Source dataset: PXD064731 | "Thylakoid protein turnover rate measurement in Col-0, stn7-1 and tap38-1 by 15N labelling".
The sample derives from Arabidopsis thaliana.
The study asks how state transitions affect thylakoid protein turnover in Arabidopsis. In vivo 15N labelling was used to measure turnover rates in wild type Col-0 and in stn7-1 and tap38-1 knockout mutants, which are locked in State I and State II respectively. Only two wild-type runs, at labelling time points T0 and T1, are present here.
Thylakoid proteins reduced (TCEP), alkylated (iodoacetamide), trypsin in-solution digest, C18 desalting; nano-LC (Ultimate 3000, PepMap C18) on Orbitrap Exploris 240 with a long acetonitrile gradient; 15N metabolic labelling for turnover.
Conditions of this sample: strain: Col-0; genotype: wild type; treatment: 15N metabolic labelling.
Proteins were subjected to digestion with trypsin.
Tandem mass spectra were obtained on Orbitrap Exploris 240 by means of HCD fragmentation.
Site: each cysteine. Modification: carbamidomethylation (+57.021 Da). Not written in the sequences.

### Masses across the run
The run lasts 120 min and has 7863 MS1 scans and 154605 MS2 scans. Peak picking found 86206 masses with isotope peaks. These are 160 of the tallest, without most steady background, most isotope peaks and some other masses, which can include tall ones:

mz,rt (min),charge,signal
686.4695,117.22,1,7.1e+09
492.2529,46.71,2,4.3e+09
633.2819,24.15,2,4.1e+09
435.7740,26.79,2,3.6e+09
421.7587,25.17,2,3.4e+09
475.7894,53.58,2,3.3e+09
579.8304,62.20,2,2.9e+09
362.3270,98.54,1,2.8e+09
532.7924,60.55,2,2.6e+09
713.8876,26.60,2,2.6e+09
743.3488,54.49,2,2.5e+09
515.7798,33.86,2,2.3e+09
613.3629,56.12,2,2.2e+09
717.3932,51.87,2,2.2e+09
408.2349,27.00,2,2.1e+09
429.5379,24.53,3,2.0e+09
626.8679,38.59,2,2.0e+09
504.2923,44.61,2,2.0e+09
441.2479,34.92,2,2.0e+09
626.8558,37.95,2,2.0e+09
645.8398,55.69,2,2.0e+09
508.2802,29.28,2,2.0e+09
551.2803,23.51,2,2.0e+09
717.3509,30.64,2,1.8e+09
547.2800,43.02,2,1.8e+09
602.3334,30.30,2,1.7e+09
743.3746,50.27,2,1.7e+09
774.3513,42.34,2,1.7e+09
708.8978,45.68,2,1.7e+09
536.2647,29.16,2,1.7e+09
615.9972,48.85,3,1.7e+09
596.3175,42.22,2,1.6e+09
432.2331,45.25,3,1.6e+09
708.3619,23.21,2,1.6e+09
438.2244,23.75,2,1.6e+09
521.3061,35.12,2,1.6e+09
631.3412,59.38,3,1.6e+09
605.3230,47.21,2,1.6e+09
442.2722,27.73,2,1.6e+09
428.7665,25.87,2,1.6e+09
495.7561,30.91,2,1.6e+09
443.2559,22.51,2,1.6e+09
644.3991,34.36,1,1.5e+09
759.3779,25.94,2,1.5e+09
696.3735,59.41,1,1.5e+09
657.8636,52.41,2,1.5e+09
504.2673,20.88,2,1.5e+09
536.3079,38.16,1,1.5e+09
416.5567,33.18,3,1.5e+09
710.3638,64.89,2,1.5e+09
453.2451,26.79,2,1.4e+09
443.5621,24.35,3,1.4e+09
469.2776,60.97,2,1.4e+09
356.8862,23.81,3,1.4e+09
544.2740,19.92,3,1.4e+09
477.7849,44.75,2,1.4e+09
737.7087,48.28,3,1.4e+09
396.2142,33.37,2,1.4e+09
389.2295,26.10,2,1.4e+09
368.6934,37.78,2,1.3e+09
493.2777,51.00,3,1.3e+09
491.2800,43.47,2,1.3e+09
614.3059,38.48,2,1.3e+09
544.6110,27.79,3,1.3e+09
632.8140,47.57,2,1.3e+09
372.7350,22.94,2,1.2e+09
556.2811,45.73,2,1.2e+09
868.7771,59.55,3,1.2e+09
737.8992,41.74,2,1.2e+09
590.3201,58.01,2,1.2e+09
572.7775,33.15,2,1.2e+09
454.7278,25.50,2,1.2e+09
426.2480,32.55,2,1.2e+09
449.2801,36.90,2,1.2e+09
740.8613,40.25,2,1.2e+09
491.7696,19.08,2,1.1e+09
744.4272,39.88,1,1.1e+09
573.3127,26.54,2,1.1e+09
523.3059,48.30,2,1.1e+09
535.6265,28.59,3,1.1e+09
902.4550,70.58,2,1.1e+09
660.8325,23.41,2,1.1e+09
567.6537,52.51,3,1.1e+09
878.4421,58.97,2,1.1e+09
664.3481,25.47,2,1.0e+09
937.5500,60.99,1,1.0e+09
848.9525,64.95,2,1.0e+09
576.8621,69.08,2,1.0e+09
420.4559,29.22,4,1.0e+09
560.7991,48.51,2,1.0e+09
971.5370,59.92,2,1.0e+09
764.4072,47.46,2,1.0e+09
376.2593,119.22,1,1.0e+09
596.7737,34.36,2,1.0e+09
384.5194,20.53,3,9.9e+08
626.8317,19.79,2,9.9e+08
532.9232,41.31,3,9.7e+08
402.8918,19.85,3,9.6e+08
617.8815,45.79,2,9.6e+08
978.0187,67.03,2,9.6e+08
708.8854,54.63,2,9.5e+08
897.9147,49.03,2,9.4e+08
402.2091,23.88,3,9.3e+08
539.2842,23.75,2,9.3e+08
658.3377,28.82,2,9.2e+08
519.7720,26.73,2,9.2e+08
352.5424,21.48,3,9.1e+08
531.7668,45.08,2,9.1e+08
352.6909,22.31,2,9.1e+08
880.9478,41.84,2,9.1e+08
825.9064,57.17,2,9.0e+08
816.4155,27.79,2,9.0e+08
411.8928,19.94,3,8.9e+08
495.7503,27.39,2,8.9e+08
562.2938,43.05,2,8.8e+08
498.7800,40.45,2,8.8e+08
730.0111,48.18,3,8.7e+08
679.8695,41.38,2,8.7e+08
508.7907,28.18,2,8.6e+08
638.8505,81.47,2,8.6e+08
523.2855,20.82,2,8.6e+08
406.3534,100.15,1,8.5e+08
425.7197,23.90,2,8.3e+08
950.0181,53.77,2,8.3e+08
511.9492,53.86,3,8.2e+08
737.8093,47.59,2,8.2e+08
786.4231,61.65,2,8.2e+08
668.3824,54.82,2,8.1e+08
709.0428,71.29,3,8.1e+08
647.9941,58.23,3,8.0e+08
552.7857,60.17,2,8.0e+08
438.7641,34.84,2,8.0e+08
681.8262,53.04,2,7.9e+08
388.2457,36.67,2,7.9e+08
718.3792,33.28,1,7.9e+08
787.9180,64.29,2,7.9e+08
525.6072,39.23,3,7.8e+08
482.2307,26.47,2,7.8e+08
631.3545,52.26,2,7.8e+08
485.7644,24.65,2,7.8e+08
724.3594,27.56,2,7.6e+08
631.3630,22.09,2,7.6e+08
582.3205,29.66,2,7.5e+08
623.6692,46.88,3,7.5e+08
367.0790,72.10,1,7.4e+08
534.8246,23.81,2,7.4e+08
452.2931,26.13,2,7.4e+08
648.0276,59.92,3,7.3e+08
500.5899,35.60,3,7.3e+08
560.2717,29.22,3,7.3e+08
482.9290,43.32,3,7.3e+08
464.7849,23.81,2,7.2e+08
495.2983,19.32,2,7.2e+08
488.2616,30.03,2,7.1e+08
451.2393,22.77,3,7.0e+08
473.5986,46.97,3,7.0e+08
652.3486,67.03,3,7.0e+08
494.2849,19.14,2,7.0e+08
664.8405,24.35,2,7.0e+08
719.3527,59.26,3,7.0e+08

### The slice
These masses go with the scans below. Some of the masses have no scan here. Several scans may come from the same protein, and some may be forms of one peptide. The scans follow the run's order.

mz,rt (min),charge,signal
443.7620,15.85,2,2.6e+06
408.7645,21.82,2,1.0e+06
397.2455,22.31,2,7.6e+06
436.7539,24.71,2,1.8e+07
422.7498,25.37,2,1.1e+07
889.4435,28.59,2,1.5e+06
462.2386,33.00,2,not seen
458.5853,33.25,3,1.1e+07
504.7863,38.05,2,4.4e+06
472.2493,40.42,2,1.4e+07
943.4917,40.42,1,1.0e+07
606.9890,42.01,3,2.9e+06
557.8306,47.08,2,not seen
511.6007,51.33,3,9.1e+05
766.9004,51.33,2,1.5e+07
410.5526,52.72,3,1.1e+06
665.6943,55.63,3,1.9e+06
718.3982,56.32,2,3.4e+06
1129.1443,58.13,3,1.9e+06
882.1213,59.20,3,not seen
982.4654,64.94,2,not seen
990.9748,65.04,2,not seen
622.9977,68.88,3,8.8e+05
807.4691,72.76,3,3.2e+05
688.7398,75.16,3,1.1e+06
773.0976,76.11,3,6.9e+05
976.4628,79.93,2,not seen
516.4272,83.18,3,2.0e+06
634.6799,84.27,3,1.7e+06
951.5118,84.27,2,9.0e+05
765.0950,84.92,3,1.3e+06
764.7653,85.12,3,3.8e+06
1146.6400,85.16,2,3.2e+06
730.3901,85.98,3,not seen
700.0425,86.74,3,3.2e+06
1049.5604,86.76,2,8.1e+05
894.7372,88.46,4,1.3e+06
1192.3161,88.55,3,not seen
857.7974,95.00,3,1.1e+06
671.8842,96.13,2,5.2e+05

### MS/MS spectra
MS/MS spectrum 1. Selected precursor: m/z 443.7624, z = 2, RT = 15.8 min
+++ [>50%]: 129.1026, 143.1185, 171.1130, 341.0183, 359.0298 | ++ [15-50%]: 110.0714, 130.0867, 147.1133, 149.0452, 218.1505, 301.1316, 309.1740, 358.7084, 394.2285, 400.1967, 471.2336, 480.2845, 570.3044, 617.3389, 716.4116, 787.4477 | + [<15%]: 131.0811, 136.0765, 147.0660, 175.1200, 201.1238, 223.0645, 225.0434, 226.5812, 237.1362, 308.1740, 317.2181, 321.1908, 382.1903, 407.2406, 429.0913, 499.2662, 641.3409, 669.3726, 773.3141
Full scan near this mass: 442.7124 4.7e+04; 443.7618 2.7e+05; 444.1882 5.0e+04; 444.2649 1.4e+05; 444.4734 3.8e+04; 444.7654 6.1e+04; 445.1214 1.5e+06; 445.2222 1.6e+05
Proposed sequence: VAVHYVAK - 99%
Assigned peaks: 110.0714 imm H; 129.1026 y1-H2O; 130.0867 y1-NH3; 136.0765 imm Y; 143.1185 a2; 147.1133 y1; 171.1130 b2; 201.1238 y2-NH3; 218.1505 y2; 237.1362 internal-VH; 301.1316 internal-HY; 308.1740 internal-AVH; 309.1740 y5(2+); 317.2181 y3; 358.7084 y6(2+); 394.2285 y7(2+); 400.1967 internal-VHY; 407.2406 b4; 471.2336 internal-AVHY; 480.2845 y4; 499.2662 internal-VHYV; 570.3044 b5; 617.3389 y5; 669.3726 b6; 716.4116 y6; 787.4477 y7

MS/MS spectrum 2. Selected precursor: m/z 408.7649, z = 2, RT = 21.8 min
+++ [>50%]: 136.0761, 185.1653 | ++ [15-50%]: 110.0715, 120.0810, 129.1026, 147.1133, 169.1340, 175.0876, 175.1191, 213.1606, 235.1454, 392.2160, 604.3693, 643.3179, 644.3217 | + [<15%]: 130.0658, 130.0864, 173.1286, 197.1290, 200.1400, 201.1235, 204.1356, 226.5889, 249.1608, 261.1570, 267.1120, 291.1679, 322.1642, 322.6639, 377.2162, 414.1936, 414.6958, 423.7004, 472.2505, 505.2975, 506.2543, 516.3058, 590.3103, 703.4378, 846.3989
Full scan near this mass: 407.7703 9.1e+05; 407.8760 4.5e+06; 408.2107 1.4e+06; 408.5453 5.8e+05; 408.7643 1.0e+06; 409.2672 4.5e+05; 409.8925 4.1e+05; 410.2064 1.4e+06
Proposed sequence: IVVITSGK - 99%
Assigned peaks: 129.1026 y1-H2O; 130.0864 y1-NH3; 147.1133 y1; 185.1653 a2; 204.1356 y2; 213.1606 b2; 291.1679 y3; 392.2160 y4; 505.2975 y5; 604.3693 y6; 703.4378 y7

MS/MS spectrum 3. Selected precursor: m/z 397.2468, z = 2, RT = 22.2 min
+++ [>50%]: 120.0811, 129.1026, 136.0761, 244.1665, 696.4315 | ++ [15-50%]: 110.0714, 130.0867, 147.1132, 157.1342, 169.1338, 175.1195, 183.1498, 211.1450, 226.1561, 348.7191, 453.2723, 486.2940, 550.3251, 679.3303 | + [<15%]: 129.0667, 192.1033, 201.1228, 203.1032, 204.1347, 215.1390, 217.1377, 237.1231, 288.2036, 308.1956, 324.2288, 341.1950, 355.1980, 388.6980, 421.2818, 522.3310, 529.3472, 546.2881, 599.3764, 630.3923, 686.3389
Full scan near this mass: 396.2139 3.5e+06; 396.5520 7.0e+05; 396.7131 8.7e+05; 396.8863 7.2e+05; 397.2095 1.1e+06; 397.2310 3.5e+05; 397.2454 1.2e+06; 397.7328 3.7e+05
Proposed sequence: PPILEPK - 99%
Assigned peaks: 129.1026 y1-H2O; 130.0867 y1-NH3; 147.1132 y1; 226.1561 y2-H2O; 244.1665 y2; 308.1956 b3; 324.2288 internal-PIL; 348.7191 y6(2+); 355.1980 y3-H2O; 421.2818 b4; 453.2723 internal-PILE; 486.2940 y4; 522.3310 a5; 550.3251 b5; 599.3764 y5; 696.4315 y6

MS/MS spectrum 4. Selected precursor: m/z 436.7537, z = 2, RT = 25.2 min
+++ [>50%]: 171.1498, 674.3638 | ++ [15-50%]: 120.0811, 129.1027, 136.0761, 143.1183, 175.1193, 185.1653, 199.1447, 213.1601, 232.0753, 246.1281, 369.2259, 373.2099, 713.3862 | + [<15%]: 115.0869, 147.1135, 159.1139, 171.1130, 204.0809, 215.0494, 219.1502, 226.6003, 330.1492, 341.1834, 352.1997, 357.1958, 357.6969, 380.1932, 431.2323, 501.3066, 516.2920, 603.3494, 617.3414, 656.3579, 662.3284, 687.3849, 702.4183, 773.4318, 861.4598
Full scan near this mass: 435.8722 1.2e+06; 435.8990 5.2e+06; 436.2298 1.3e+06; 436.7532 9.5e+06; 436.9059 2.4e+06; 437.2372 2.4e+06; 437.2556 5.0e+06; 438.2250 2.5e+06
Proposed sequence: VVGTFPPR - 99%
Assigned peaks: 120.0811 imm F; 171.1498 a2; 175.1193 y1; 199.1447 b2; 352.1997 y3-NH3; 369.2259 y3; 516.2920 y4; 617.3414 y5; 656.3579 y6-H2O; 674.3638 y6; 773.4318 y7

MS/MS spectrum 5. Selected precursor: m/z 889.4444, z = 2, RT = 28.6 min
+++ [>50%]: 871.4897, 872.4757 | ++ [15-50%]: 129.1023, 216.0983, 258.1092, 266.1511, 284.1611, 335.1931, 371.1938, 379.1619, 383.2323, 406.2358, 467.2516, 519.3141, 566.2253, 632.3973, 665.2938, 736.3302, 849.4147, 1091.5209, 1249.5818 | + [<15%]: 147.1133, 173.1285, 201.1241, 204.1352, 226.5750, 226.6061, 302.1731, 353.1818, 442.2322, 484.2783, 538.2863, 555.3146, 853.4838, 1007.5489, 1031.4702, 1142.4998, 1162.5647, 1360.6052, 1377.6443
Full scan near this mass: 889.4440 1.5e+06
Proposed sequence: LSTVQSANQIAVCSDGK - 99%
Assigned peaks: 129.1023 y1-H2O; 147.1133 y1; 173.1285 a2; 201.1241 b2; 204.1352 y2; 284.1611 b3-H2O; 302.1731 b3; 383.2323 b4-H2O; 566.2253 y5; 665.2938 y6; 736.3302 y7; 849.4147 y8; 1091.5209 y10; 1162.5647 y11; 1249.5818 y12; 1360.6052 y13-NH3; 1377.6443 y13

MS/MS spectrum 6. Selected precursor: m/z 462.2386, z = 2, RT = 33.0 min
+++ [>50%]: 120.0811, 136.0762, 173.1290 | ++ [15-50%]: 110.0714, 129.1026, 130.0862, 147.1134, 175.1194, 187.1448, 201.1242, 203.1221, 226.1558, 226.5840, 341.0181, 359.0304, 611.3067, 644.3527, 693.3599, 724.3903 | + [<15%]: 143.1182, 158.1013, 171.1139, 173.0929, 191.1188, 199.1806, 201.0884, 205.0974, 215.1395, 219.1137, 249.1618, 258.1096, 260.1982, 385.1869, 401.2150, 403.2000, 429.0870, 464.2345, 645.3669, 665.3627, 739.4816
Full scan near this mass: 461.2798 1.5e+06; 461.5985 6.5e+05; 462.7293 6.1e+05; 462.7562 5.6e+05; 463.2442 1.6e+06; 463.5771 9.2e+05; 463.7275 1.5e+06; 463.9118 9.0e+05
Proposed sequence: MVDGLNFK - 90%
Assigned peaks: 120.0811 imm F; 129.1026 y1-H2O; 130.0862 y1-NH3; 147.1134 y1; 203.1221 a2; 693.3599 y6

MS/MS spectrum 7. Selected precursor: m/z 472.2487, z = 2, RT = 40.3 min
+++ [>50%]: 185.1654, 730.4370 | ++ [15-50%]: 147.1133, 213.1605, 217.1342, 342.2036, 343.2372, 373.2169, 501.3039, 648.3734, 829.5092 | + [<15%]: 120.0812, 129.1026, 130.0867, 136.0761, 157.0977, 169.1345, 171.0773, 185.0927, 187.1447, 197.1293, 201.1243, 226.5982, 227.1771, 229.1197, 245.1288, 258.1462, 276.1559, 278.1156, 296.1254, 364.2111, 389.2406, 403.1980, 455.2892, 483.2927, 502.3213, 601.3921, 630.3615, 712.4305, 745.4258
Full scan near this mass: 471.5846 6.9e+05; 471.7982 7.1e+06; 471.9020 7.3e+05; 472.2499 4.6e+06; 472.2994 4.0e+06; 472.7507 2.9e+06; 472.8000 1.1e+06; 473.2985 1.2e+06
Proposed sequence: (pyro)-QSPFGTPVK - 99%
Assigned peaks: 120.0812 imm F; 129.1026 y1-H2O; 130.0867 y1-NH3; 147.1133 y1; 171.0773 a2; 278.1156 b3-H2O; 296.1254 b3; 343.2372 y3; 364.2111 y7-H2O(2+); 373.2169 y7(2+); 403.1980 internal-PFGT; 483.2927 y5-H2O; 501.3039 y5; 630.3615 y6-H2O; 648.3734 y6; 745.4258 y7
Another precursor seems to contribute: LVEVLLEK (2+, m/z 471.80): 213.1605 b2; 276.1559 y2; 342.2036 b3; 389.2406 y3; 502.3213 y4; 601.3921 y5; 730.4370 y6; 829.5092 y7

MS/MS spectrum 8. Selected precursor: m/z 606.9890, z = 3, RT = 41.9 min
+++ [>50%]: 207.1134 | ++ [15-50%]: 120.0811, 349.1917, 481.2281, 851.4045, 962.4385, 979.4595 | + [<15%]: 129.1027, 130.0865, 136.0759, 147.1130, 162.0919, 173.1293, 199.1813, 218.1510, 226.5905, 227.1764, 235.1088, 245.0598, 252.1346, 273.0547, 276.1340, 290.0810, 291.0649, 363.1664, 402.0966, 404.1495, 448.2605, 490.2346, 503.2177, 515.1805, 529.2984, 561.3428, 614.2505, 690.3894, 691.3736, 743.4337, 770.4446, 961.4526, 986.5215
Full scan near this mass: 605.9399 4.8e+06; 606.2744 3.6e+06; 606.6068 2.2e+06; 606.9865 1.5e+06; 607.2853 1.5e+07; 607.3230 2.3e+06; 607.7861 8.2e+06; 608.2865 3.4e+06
Proposed sequence: ASKLPESDFTTLPN(deam)GLK - 55%
Assigned peaks: 120.0811 imm F; 129.1027 y1-H2O; 130.0865 y1-NH3; 147.1130 y1; 529.2984 y5; 743.4337 y7

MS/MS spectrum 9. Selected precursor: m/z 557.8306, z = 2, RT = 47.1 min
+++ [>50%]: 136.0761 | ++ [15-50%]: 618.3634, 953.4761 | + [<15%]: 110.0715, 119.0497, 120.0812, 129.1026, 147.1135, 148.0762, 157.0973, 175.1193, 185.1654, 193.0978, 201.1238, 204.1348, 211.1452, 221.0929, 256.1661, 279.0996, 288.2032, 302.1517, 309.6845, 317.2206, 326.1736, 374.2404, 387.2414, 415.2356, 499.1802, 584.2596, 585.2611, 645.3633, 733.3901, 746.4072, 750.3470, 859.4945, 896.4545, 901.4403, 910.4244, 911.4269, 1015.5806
Proposed sequence: VGVITIDQ(deam)LR - 85%
Assigned peaks: 129.1026 a2; 157.0973 b2; 175.1193 y1; 256.1661 b3; 288.2032 y2; 645.3633 y5; 746.4072 y6; 859.4945 y7; 1015.5806 y9

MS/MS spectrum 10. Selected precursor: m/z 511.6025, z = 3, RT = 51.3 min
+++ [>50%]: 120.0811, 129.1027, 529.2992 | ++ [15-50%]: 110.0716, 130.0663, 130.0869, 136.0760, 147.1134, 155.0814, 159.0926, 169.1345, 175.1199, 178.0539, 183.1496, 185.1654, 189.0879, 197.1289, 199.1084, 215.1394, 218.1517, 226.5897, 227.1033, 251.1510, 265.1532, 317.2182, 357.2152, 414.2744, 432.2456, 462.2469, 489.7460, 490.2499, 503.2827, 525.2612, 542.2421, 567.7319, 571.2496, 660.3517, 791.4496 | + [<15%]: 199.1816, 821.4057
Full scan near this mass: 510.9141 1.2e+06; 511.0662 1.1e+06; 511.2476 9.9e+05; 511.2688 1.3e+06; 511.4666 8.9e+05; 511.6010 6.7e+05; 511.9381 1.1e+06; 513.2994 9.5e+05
Proposed sequence: LPESDFTTLPN(deam)GLK - 85%
Assigned peaks: 120.0811 imm F; 129.1027 y1-H2O; 130.0869 y1-NH3; 147.1134 y1; 183.1496 a2; 265.1532 y5(2+); 317.2182 y3; 432.2456 y4; 529.2992 y5; 542.2421 b5

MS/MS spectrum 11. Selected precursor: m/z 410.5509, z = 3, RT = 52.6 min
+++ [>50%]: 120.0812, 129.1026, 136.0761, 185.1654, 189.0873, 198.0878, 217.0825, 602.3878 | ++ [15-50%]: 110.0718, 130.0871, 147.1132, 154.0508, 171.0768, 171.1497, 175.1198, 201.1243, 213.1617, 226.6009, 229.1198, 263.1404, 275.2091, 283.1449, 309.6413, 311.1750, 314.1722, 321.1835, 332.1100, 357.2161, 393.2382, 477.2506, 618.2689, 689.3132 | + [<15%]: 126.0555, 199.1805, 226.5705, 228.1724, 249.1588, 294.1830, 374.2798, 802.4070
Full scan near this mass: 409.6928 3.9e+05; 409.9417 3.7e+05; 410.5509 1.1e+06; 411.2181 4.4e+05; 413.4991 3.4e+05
Proposed sequence: IYFDHFIFK - 65%
Assigned peaks: 110.0718 imm H; 120.0812 imm F; 129.1026 y1-H2O; 130.0871 y1-NH3; 136.0761 imm Y; 147.1132 y1; 249.1588 a2; 294.1830 y2; 477.2506 y7(2+)

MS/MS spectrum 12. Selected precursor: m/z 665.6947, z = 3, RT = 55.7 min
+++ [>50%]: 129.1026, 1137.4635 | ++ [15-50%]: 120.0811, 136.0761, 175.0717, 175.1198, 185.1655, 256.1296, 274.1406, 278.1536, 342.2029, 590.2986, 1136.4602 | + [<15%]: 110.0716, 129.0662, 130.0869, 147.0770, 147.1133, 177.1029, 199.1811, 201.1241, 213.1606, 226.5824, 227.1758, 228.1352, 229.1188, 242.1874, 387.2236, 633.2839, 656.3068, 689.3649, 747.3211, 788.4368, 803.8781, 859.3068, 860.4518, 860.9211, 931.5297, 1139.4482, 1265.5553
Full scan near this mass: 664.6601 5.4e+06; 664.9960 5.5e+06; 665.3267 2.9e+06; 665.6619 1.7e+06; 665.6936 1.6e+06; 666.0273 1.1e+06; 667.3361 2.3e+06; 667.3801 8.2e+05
Proposed sequence: KALGYEIVGFEVVPCSVK - 90%
Assigned peaks: 120.0811 imm F; 129.1026 y1-H2O; 130.0869 y1-NH3; 136.0761 imm Y; 147.1133 y1; 590.2986 y5; 689.3649 y6; 788.4368 y7; 931.5297 b9

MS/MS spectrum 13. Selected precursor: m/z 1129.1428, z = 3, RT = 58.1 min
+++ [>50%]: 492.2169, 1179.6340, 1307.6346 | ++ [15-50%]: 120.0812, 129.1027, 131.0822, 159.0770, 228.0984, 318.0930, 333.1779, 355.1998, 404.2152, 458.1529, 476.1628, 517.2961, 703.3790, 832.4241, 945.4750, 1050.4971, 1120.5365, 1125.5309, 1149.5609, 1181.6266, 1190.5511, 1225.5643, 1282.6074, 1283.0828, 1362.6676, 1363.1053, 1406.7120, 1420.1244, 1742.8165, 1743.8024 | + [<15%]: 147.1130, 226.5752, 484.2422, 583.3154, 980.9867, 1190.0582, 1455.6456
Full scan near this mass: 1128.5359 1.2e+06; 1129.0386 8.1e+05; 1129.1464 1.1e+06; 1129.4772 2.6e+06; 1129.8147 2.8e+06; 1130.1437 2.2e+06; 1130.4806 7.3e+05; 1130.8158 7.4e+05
Proposed sequence: ASSDDADCNAEECAPEKEVGTVSMEWLAGEK - 99%
Assigned peaks: 129.1027 y1-H2O; 131.0822 a2; 147.1130 y1; 159.0770 b2; 228.0984 b3-H2O; 318.0930 internal-SDD; 333.1779 y3; 355.1998 internal-PEK; 404.2152 y4; 458.1529 b5-H2O; 476.1628 b5; 484.2422 internal-PEKE; 517.2961 y5; 703.3790 y6; 832.4241 y7; 945.4750 y17(2+); 980.9867 y18(2+); 1050.4971 y9; 1125.5309 y20(2+); 1149.5609 y10; 1190.0582 y21(2+); 1190.5511 y21(2+) M+1; 1225.5643 y22(2+); 1282.6074 y23(2+); 1307.6346 y12; 1406.7120 y13; 1420.1244 y25(2+); 1455.6456 y26(2+)

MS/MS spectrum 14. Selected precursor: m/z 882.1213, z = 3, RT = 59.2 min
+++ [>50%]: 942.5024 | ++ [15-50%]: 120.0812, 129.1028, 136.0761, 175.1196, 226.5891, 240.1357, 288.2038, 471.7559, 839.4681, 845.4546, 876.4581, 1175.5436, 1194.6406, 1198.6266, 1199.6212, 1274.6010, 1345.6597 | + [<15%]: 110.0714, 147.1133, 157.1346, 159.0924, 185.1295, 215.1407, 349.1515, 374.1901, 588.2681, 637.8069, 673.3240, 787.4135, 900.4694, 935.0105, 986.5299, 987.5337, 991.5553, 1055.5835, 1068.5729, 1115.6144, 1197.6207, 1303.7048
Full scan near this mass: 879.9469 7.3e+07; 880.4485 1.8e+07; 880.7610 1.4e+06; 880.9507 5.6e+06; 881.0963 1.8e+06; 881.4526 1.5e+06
Proposed sequence: SNVAESTHSYVVAIELPGASINDIR picked at isotope +2 - 90%
Assigned peaks: 110.0714 imm H; 136.0761 imm Y; 157.1346 internal-AI-CO; 175.1196 y1; 185.1295 internal-AI; 288.2038 y2; 471.7559 y9(2+); 588.2681 b6; 637.8069 b12(2+); 673.3240 b13(2+); 845.4546 y8; 900.4694 y17-NH3(2+); 942.5024 y9; 1055.5835 y10; 1175.5436 b11; 1274.6010 b12; 1345.6597 b13

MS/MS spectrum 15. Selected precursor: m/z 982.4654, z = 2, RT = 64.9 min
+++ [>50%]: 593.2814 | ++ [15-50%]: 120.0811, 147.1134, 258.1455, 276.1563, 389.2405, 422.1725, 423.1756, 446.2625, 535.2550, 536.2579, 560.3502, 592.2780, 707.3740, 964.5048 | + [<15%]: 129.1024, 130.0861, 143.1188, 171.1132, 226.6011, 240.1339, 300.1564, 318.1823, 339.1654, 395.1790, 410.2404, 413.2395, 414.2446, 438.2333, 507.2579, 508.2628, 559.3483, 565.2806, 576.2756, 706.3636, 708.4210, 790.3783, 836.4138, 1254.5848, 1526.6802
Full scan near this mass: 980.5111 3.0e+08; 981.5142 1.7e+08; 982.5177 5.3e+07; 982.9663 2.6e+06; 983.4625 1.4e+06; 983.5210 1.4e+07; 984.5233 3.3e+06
Proposed sequence: (pyro)-QGLGVGGGTPYGFDVGQSER - 90%
Assigned peaks: 120.0811 imm F; 339.1654 b4; 410.2404 a5; 438.2333 b5; 535.2550 b7-NH3; 576.2756 y5; 592.2780 b8-NH3; 790.3783 y7; 1254.5848 y11; 1526.6802 y15

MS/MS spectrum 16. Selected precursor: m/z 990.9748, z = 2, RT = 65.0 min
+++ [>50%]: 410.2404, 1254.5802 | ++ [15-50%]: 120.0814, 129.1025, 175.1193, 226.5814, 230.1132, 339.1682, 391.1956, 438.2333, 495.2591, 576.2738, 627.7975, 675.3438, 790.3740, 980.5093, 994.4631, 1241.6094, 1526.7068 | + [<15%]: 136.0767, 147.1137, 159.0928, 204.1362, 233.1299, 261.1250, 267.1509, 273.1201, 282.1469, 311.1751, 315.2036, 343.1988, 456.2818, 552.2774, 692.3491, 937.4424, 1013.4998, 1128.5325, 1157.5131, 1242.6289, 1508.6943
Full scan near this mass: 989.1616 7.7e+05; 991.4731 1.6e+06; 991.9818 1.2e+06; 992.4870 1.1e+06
Compared with scan 15, this peptide measures about 17.02 Da heavier. Shared peaks include scan 15's y5, y7, y11 and y15.
Proposed sequence: QGLGVGGGTPYGFDVGQSER - 99%
Assigned peaks: 120.0814 imm F; 136.0767 imm Y; 175.1193 y1; 233.1299 internal-PY-CO; 261.1250 internal-PY; 273.1201 internal-GQS; 282.1469 b3-NH3; 339.1682 b4-NH3; 391.1956 y3; 438.2333 b5-NH3; 495.2591 b6-NH3; 552.2774 b7-NH3; 576.2738 y5; 627.7975 y11(2+); 675.3438 y6; 790.3740 y7; 937.4424 y8; 994.4631 y9; 1157.5131 y10; 1254.5802 y11; 1508.6943 y15-H2O; 1526.7068 y15

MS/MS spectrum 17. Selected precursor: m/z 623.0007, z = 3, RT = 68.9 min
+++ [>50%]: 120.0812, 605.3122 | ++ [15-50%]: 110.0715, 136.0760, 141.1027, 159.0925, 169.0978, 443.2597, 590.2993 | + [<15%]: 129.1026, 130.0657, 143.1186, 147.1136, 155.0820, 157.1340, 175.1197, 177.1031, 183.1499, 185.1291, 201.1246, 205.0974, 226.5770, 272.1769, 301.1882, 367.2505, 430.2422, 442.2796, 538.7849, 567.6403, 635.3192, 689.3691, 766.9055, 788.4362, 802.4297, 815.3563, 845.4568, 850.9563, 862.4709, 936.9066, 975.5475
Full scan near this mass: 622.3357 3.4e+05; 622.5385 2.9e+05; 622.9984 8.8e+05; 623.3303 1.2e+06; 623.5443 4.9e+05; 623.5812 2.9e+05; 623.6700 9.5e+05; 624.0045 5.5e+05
Compared with scan 12, this peptide measures about 128.08 Da lighter. Recurring here: that scan's y1, y5, y6 and y7.
Proposed sequence: ALGYEIVGFEVVPCSVK - 90%
Assigned peaks: 120.0812 imm F; 129.1026 y1-H2O; 136.0760 imm Y; 147.1136 y1; 157.1340 a2; 185.1291 b2; 590.2993 y5; 689.3691 y6; 788.4362 y7

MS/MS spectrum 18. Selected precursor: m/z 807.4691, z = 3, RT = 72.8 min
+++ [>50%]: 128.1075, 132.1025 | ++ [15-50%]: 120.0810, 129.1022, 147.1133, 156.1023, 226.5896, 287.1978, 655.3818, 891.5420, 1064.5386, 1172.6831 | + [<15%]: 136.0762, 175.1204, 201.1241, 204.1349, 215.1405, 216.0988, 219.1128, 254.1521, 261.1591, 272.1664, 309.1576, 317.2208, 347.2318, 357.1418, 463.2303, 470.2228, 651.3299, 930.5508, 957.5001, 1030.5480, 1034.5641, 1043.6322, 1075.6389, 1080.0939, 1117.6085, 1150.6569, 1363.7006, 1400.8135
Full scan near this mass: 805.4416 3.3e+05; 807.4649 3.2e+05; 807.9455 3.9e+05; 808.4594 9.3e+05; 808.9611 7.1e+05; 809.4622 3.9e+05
Proposed sequence: KGVQEIPPNATIELDIELLSIK - 90%
Assigned peaks: 129.1022 y1-H2O; 147.1133 y1; 287.1978 y5(2+); 309.1576 internal-PPN; 347.2318 y3; 655.3818 b6; 930.5508 y8; 1034.5641 b10; 1043.6322 y9; 1117.6085 b11-H2O; 1172.6831 y10

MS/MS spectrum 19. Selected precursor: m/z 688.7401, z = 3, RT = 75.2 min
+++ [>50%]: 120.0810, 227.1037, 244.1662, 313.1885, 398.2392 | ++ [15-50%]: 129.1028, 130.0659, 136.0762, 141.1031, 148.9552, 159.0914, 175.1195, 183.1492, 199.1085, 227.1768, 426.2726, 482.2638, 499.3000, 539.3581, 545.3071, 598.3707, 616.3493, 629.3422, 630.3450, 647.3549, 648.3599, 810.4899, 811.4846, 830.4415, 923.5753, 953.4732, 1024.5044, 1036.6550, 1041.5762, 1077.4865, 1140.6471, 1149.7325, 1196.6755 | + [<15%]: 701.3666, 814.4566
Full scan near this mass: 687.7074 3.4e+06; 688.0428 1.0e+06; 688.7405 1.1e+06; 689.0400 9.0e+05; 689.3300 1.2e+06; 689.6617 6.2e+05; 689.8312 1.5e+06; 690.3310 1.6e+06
Proposed sequence: LELRPFGIDVINVVPGGIR - 90%
Assigned peaks: 120.0810 imm F; 175.1195 y1; 313.1885 internal-NVV; 426.2726 internal-VINV; 499.3000 y5; 598.3707 y6; 811.4846 y8; 1041.5762 b9; 1140.6471 b10

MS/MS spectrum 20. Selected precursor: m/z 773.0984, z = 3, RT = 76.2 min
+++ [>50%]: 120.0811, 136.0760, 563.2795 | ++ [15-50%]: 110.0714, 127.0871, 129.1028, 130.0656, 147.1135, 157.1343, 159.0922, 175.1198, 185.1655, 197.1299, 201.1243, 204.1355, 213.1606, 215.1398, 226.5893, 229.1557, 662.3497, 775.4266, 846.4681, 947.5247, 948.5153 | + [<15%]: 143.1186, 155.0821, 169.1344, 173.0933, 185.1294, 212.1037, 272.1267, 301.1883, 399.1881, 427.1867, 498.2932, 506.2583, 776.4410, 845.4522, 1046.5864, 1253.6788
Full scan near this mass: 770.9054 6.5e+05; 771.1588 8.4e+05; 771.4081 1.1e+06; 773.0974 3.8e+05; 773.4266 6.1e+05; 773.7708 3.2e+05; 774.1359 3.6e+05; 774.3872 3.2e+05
Proposed sequence: VLDGLSLTLNSGTVTALVGSSGAGK - 90%
Assigned peaks: 129.1028 y1-H2O; 147.1135 y1; 185.1655 a2; 204.1355 y2; 213.1606 b2; 498.2932 b5; 506.2583 y6; 563.2795 y7; 662.3497 y8; 775.4266 y9; 846.4681 y10; 947.5247 y11; 1046.5864 y12; 1253.6788 b13-H2O

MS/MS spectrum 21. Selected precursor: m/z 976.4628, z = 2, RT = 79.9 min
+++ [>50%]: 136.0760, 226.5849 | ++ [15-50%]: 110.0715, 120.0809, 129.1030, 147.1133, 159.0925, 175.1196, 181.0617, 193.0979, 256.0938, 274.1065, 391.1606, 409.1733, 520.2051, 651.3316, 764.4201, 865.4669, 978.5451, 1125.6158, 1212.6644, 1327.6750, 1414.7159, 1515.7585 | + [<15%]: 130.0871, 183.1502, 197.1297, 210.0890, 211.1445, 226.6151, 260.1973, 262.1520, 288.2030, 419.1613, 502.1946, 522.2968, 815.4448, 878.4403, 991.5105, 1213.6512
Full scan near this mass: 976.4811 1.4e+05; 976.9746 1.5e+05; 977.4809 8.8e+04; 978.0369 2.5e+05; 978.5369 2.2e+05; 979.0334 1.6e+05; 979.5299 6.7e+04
Proposed sequence: ESGYTSDSFLTLEDFIK - 99%
Assigned peaks: 120.0809 imm F; 129.1030 y1-H2O; 130.0871 y1-NH3; 136.0760 imm Y; 147.1133 y1; 256.0938 b3-H2O; 260.1973 y2; 274.1065 b3; 409.1733 internal-SGYT; 419.1613 b4-H2O; 520.2051 b5-H2O; 522.2968 y4; 651.3316 y5; 764.4201 y6; 865.4669 y7; 978.5451 y8; 1125.6158 y9; 1212.6644 y10; 1327.6750 y11; 1414.7159 y12; 1515.7585 y13

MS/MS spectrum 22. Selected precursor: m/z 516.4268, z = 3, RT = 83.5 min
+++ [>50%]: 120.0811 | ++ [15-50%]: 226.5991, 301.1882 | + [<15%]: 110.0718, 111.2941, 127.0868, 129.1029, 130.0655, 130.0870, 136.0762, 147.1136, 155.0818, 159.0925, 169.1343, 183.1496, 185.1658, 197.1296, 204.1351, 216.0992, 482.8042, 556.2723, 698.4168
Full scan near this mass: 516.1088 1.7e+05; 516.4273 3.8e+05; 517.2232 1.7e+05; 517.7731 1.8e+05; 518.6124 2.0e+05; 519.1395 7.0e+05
Proposed sequence: unassigned

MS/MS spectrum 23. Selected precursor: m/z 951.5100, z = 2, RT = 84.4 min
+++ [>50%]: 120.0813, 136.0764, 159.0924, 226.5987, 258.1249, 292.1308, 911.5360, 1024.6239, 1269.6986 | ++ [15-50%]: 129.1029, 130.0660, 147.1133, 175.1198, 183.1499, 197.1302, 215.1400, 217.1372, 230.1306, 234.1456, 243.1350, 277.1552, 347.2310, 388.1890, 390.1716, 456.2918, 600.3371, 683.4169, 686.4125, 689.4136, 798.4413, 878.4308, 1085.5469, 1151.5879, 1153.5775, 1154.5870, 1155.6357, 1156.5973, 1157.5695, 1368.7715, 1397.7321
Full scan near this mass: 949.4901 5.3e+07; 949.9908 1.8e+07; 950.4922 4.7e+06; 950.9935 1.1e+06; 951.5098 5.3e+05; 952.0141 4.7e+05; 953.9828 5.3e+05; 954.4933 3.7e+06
Proposed sequence: ELYQVNMILDNLPALR - 99%
Assigned peaks: 136.0764 imm Y; 175.1198 y1; 215.1400 a2; 243.1350 b2; 388.1890 b3-H2O; 456.2918 y4; 683.4169 y6; 798.4413 y7; 911.5360 y8; 1024.6239 y9; 1155.6357 y10; 1269.6986 y11; 1368.7715 y12

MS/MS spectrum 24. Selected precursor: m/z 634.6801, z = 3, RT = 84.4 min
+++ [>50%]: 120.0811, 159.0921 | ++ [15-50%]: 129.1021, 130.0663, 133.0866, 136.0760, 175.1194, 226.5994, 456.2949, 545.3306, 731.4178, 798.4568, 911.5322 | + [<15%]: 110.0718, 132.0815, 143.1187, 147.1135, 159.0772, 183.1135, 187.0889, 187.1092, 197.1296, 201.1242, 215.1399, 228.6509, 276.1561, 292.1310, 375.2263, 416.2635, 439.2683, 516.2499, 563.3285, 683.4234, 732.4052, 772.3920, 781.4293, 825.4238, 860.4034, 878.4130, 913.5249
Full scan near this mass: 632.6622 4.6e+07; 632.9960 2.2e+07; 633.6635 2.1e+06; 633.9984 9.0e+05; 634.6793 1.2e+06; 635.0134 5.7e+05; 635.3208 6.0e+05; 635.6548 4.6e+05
Same neutral mass as scan 23, at another charge and at about the same time. Shared peaks include that scan's y1, y4, y6, y7 and y8.
Proposed sequence: ELYQVNMILDNLPALR - 90%
Assigned peaks: 136.0760 imm Y; 175.1194 y1; 215.1399 a2; 228.6509 y4(2+); 439.2683 y4-NH3; 456.2949 y4; 516.2499 b4-H2O; 683.4234 y6; 781.4293 y7-NH3; 798.4568 y7; 860.4034 b7-H2O; 878.4130 b7; 911.5322 y8

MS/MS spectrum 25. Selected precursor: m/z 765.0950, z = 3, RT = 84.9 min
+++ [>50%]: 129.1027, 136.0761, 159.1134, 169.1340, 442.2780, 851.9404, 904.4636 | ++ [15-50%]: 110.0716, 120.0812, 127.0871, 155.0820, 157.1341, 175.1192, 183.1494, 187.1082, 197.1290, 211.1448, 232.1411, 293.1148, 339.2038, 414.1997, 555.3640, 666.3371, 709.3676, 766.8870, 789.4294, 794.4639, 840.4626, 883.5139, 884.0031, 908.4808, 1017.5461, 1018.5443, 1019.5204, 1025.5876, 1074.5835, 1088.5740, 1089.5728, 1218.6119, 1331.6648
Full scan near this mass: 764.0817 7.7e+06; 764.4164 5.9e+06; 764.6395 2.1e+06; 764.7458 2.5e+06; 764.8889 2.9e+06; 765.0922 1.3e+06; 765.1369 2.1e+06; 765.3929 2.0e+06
Proposed sequence: GVQEIPPN(deam)ATIELDIELLSIK - 25%; alternatively GVQEIPPNATIELDIELLSIK picked at isotope +1 - 20%
Either deamidation, or the instrument picked a heavier isotope.
Assigned peaks, assuming the first: 129.1027 a2; 414.1997 b4; 884.0031 y16(2+)

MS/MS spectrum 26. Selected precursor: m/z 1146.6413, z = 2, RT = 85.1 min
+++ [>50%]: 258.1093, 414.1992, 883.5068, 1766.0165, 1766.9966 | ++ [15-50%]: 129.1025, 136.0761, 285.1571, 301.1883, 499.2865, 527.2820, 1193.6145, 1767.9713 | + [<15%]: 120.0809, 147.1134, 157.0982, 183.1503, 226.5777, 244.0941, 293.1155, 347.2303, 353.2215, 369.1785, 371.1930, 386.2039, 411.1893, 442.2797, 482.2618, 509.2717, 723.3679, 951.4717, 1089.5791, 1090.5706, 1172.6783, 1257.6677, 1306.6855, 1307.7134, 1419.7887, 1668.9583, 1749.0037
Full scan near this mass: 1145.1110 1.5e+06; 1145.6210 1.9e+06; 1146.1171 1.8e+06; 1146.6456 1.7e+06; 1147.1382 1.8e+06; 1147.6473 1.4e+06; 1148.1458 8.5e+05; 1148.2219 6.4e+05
Against scan 18, this peptide measures about 128.12 Da lighter. The peaks in common include scan 18's y1, y3 and y10.
Proposed sequence: GVQEIPPNATIELDIELLSIK - 90%
Assigned peaks: 129.1025 a2; 147.1134 y1; 157.0982 b2; 258.1093 internal-QE; 285.1571 b3; 347.2303 y3; 371.1930 internal-QEI; 386.2039 a4; 414.1992 b4; 499.2865 a5; 509.2717 b5-H2O; 527.2820 b5; 883.5068 y16(2+); 1172.6783 y10; 1668.9583 y15; 1766.0165 y16

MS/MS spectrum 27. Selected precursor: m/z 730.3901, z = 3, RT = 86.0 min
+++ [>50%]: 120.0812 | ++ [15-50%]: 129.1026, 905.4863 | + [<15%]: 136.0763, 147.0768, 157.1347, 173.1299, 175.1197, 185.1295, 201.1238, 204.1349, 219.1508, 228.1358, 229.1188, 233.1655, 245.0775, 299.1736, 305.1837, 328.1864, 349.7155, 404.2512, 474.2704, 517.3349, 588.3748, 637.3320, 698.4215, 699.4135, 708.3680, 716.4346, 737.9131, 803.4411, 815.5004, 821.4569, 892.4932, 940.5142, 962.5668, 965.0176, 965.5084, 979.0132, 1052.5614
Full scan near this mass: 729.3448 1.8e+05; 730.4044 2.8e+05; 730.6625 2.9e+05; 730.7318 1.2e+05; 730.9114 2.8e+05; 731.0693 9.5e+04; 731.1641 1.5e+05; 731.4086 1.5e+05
Proposed sequence: INSILNAVDIDEALAYGLER - 90%
Assigned peaks: 136.0763 imm Y; 175.1197 y1; 228.1358 b2; 299.1736 internal-LNA; 328.1864 internal-VDI; 474.2704 y4; 637.3320 y5; 708.3680 y6; 803.4411 y7-H2O; 821.4569 y7; 892.4932 y8; 940.5142 b9

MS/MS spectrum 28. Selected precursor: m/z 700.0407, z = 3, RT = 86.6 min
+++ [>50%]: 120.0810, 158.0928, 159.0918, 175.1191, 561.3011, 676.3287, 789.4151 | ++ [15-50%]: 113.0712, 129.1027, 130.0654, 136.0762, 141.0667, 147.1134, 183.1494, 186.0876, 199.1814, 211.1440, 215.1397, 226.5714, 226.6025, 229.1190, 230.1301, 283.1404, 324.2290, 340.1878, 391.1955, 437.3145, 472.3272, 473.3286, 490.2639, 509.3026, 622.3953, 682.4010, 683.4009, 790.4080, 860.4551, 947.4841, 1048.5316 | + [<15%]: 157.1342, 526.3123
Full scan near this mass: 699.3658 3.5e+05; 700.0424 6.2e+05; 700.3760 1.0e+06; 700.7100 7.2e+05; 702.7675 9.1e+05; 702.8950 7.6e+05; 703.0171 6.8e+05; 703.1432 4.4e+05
Proposed sequence: NAPILILDEATSALDAVSER - 99%
Assigned peaks: 158.0928 a2; 175.1191 y1; 183.1494 internal-PI-CO; 186.0876 b2; 211.1440 internal-PI; 229.1190 internal-LD; 283.1404 b3; 324.2290 internal-PIL; 391.1955 y3; 437.3145 internal-PILI; 490.2639 y4; 561.3011 y5; 622.3953 b6; 676.3287 y6; 789.4151 y7; 860.4551 y8; 947.4841 y9; 1048.5316 y10

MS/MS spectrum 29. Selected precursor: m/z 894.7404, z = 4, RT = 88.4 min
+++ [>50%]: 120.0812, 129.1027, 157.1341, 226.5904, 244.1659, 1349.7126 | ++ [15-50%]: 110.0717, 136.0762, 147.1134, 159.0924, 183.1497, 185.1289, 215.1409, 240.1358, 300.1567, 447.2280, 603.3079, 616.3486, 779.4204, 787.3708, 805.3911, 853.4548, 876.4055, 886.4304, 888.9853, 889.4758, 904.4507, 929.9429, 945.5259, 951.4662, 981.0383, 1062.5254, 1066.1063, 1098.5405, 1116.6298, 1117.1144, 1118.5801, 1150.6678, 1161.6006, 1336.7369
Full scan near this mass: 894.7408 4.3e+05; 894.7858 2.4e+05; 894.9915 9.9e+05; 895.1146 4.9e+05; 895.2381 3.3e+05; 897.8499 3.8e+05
Proposed sequence: ATMTDATLVAGPTLTGLALAVEKPGSFIVEYNVPK picked at isotope +1 - 90%
Assigned peaks: 120.0812 imm F; 129.1027 y1-H2O; 136.0762 imm Y; 147.1134 y1; 157.1341 internal-LA-CO; 185.1289 internal-LA; 215.1409 internal-TL; 244.1659 y2; 300.1567 internal-AVE; 603.3079 y5-NH3; 787.3708 b8-H2O; 805.3911 b8; 853.4548 y15(2+); 886.4304 b9-H2O; 888.9853 y16(2+); 904.4507 b9; 945.5259 y17(2+); 981.0383 y18(2+); 1066.1063 y20(2+); 1116.6298 y21(2+); 1349.7126 y12

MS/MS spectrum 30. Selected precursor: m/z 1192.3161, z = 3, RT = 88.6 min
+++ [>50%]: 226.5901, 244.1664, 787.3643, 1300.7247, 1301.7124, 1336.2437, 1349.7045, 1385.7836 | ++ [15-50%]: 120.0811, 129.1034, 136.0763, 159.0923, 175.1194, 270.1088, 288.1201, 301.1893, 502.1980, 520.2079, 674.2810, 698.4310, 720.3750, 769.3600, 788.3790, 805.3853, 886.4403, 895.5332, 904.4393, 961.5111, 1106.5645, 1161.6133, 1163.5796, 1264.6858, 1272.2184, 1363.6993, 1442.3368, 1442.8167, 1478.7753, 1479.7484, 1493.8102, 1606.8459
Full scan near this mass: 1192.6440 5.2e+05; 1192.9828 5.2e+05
Proposed sequence: ATMTDATLVAGPTLTGLALAVEKPGSFIVEYNVPK - 90%
Assigned peaks: 120.0811 imm F; 129.1034 y1-H2O; 136.0763 imm Y; 244.1664 y2; 270.1088 internal-TDA-H2O; 288.1201 internal-TDA; 502.1980 b5-H2O; 520.2079 b5; 674.2810 b7-H2O; 787.3643 b8-H2O; 805.3853 b8; 886.4403 b9-H2O; 904.4393 b9; 1272.2184 y24(2+); 1300.7247 y25(2+); 1336.2437 y26(2+); 1349.7045 y12; 1385.7836 y27(2+); 1442.3368 y28(2+); 1606.8459 y14

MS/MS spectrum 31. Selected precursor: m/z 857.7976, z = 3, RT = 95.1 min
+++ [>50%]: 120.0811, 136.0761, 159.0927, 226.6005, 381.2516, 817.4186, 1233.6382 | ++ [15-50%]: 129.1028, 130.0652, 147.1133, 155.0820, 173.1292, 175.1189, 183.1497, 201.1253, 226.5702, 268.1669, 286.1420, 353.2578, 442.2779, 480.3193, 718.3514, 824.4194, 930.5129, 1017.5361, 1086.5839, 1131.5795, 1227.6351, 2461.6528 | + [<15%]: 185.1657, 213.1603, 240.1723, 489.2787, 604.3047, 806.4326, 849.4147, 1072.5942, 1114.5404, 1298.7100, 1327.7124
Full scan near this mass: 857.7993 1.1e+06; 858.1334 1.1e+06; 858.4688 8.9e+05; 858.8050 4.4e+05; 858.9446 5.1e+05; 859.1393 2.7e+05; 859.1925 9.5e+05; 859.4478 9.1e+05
Proposed sequence: VGELTGLLTSDLGALNSIVNDNISR - 90%
Assigned peaks: 129.1028 a2; 175.1189 y1; 286.1420 b3; 489.2787 y4; 604.3047 y5; 718.3514 y6; 817.4186 y7; 930.5129 y8; 1017.5361 y9; 1086.5839 b11; 1114.5404 y10-NH3; 1131.5795 y10; 1227.6351 y11-NH3; 1327.7124 b14

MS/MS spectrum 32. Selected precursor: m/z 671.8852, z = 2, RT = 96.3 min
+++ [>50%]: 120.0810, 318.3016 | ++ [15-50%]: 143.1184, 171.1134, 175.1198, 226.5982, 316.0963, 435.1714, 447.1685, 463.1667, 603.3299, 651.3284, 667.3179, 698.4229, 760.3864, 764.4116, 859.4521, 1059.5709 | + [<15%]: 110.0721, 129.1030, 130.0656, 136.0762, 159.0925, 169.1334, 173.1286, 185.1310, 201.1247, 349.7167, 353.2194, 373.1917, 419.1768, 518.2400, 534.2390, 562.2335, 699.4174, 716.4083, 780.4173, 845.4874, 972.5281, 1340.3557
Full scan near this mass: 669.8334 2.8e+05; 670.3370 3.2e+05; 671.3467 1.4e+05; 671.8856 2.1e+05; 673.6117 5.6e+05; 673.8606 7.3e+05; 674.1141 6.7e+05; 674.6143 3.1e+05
Proposed sequence: GLLSLVEDILDR - 99%
Assigned peaks: 143.1184 a2; 171.1134 b2; 175.1198 y1; 353.2194 b4-H2O; 760.3864 y6; 859.4521 y7; 1059.5709 y9

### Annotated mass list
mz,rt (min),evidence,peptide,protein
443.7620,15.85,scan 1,VAVHYVAK,FKBP16-4
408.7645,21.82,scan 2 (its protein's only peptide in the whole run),IVVITSGK,MIND1 (rests on one peptide)
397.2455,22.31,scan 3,PPILEPK,RPL11
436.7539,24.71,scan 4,VVGTFPPR,MPH1
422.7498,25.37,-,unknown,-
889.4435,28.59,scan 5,LSTVQSANQIAVCSDGK,ABCB28
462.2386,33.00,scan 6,MVDGLNFK,Calcineurin-like protein (Q8LBK7)
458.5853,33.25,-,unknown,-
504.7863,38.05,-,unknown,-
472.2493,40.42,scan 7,(pyro)-QSPFGTPVK,FKBP16-4
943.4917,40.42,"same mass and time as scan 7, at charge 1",(pyro)-QSPFGTPVK,FKBP16-4
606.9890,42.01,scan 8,ASKLPESDFTTLPN(deam)GLK (uncertain),"FKBP16-4, if the peptide is right"
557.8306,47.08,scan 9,VGVITIDQ(deam)LR,RPL11
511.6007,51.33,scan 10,LPESDFTTLPN(deam)GLK,FKBP16-4
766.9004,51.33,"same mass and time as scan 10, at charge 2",LPESDFTTLPN(deam)GLK,FKBP16-4
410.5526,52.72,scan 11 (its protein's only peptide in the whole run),IYFDHFIFK (uncertain),"ALT3, if the peptide is right (rests on one peptide)"
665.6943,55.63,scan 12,KALGYEIVGFEVVPCSVK,TMN12
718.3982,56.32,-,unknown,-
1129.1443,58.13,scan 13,ASSDDADCNAEECAPEKEVGTVSMEWLAGEK,MPH1
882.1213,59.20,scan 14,SNVAESTHSYVVAIELPGASINDIR picked at isotope +2,F12K11.19 (Q9SHJ1)
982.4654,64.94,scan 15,(pyro)-QGLGVGGGTPYGFDVGQSER,FKBP16-4
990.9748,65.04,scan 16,QGLGVGGGTPYGFDVGQSER,FKBP16-4
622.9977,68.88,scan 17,ALGYEIVGFEVVPCSVK,TMN12
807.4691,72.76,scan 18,KGVQEIPPNATIELDIELLSIK,FKBP16-4
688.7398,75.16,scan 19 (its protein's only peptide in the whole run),LELRPFGIDVINVVPGGIR,hypothetical protein (A0A7G2F6F4) (rests on one peptide)
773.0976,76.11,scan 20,VLDGLSLTLNSGTVTALVGSSGAGK,ABCB28
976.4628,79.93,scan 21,ESGYTSDSFLTLEDFIK,Calcineurin-like protein (Q8LBK7)
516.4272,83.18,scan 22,unknown,-
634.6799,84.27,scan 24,ELYQVNMILDNLPALR,TMN12
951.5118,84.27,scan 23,ELYQVNMILDNLPALR,TMN12
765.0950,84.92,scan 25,GVQEIPPN(deam)ATIELDIELLSIK (only a guess),"FKBP16-4, if the peptide is right"
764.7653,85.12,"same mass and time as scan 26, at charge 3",GVQEIPPNATIELDIELLSIK,FKBP16-4
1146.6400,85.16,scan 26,GVQEIPPNATIELDIELLSIK,FKBP16-4
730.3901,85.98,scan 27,INSILNAVDIDEALAYGLER,ABCB28
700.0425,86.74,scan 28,NAPILILDEATSALDAVSER,ABCB28
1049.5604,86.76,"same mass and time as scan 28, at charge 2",NAPILILDEATSALDAVSER,ABCB28
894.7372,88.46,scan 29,ATMTDATLVAGPTLTGLALAVEKPGSFIVEYNVPK picked at isotope +1,OEP24B
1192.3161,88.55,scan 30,ATMTDATLVAGPTLTGLALAVEKPGSFIVEYNVPK,OEP24B
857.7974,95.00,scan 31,VGELTGLLTSDLGALNSIVNDNISR,ABCB28
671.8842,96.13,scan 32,GLLSLVEDILDR,SEOB

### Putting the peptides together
- Scans 1, 7, 10, 15, 16, 18 and 26: 6 peptides of Peptidyl-prolyl cis-trans isomerase FKBP16-4, chloroplastic (FKBP16-4, Q9SR70). These scans cover residues 95-108, 126-133, 144-163 and 196-226 of its 230 residues. Scans 8 and 25 may belong here too.
- Scans 3 and 9: 2 peptides of Large ribosomal subunit protein uL11c (RPL11, Q9MAP3). These scans cover residues 166-175 and 210-216 of its 222 residues.
- Scans 4 and 13: 2 peptides of Protein MAINTENANCE OF PSII UNDER HIGH LIGHT 1 (MPH1, Q9FL44). These scans cover residues 39-69 and 72-79 of its 235 residues.
- Scans 5, 20, 27, 28 and 31: 5 peptides of ABC transporter B family member 28 (ABCB28, Q8LPQ6). These scans cover residues 202-226, 401-420, 487-511, 628-647 and 669-685 of its 714 residues.
- Scans 6 and 21: 2 peptides of Calcineurin-like protein (Q8LBK7). These scans cover residues 70-77 and 143-159 of its 175 residues.
- Scans 12, 17, 23 and 24: 3 peptides of Transmembrane 9 superfamily member 12 (TMN12, F4JRE0). These scans cover residues 120-135 and 201-218 of its 652 residues.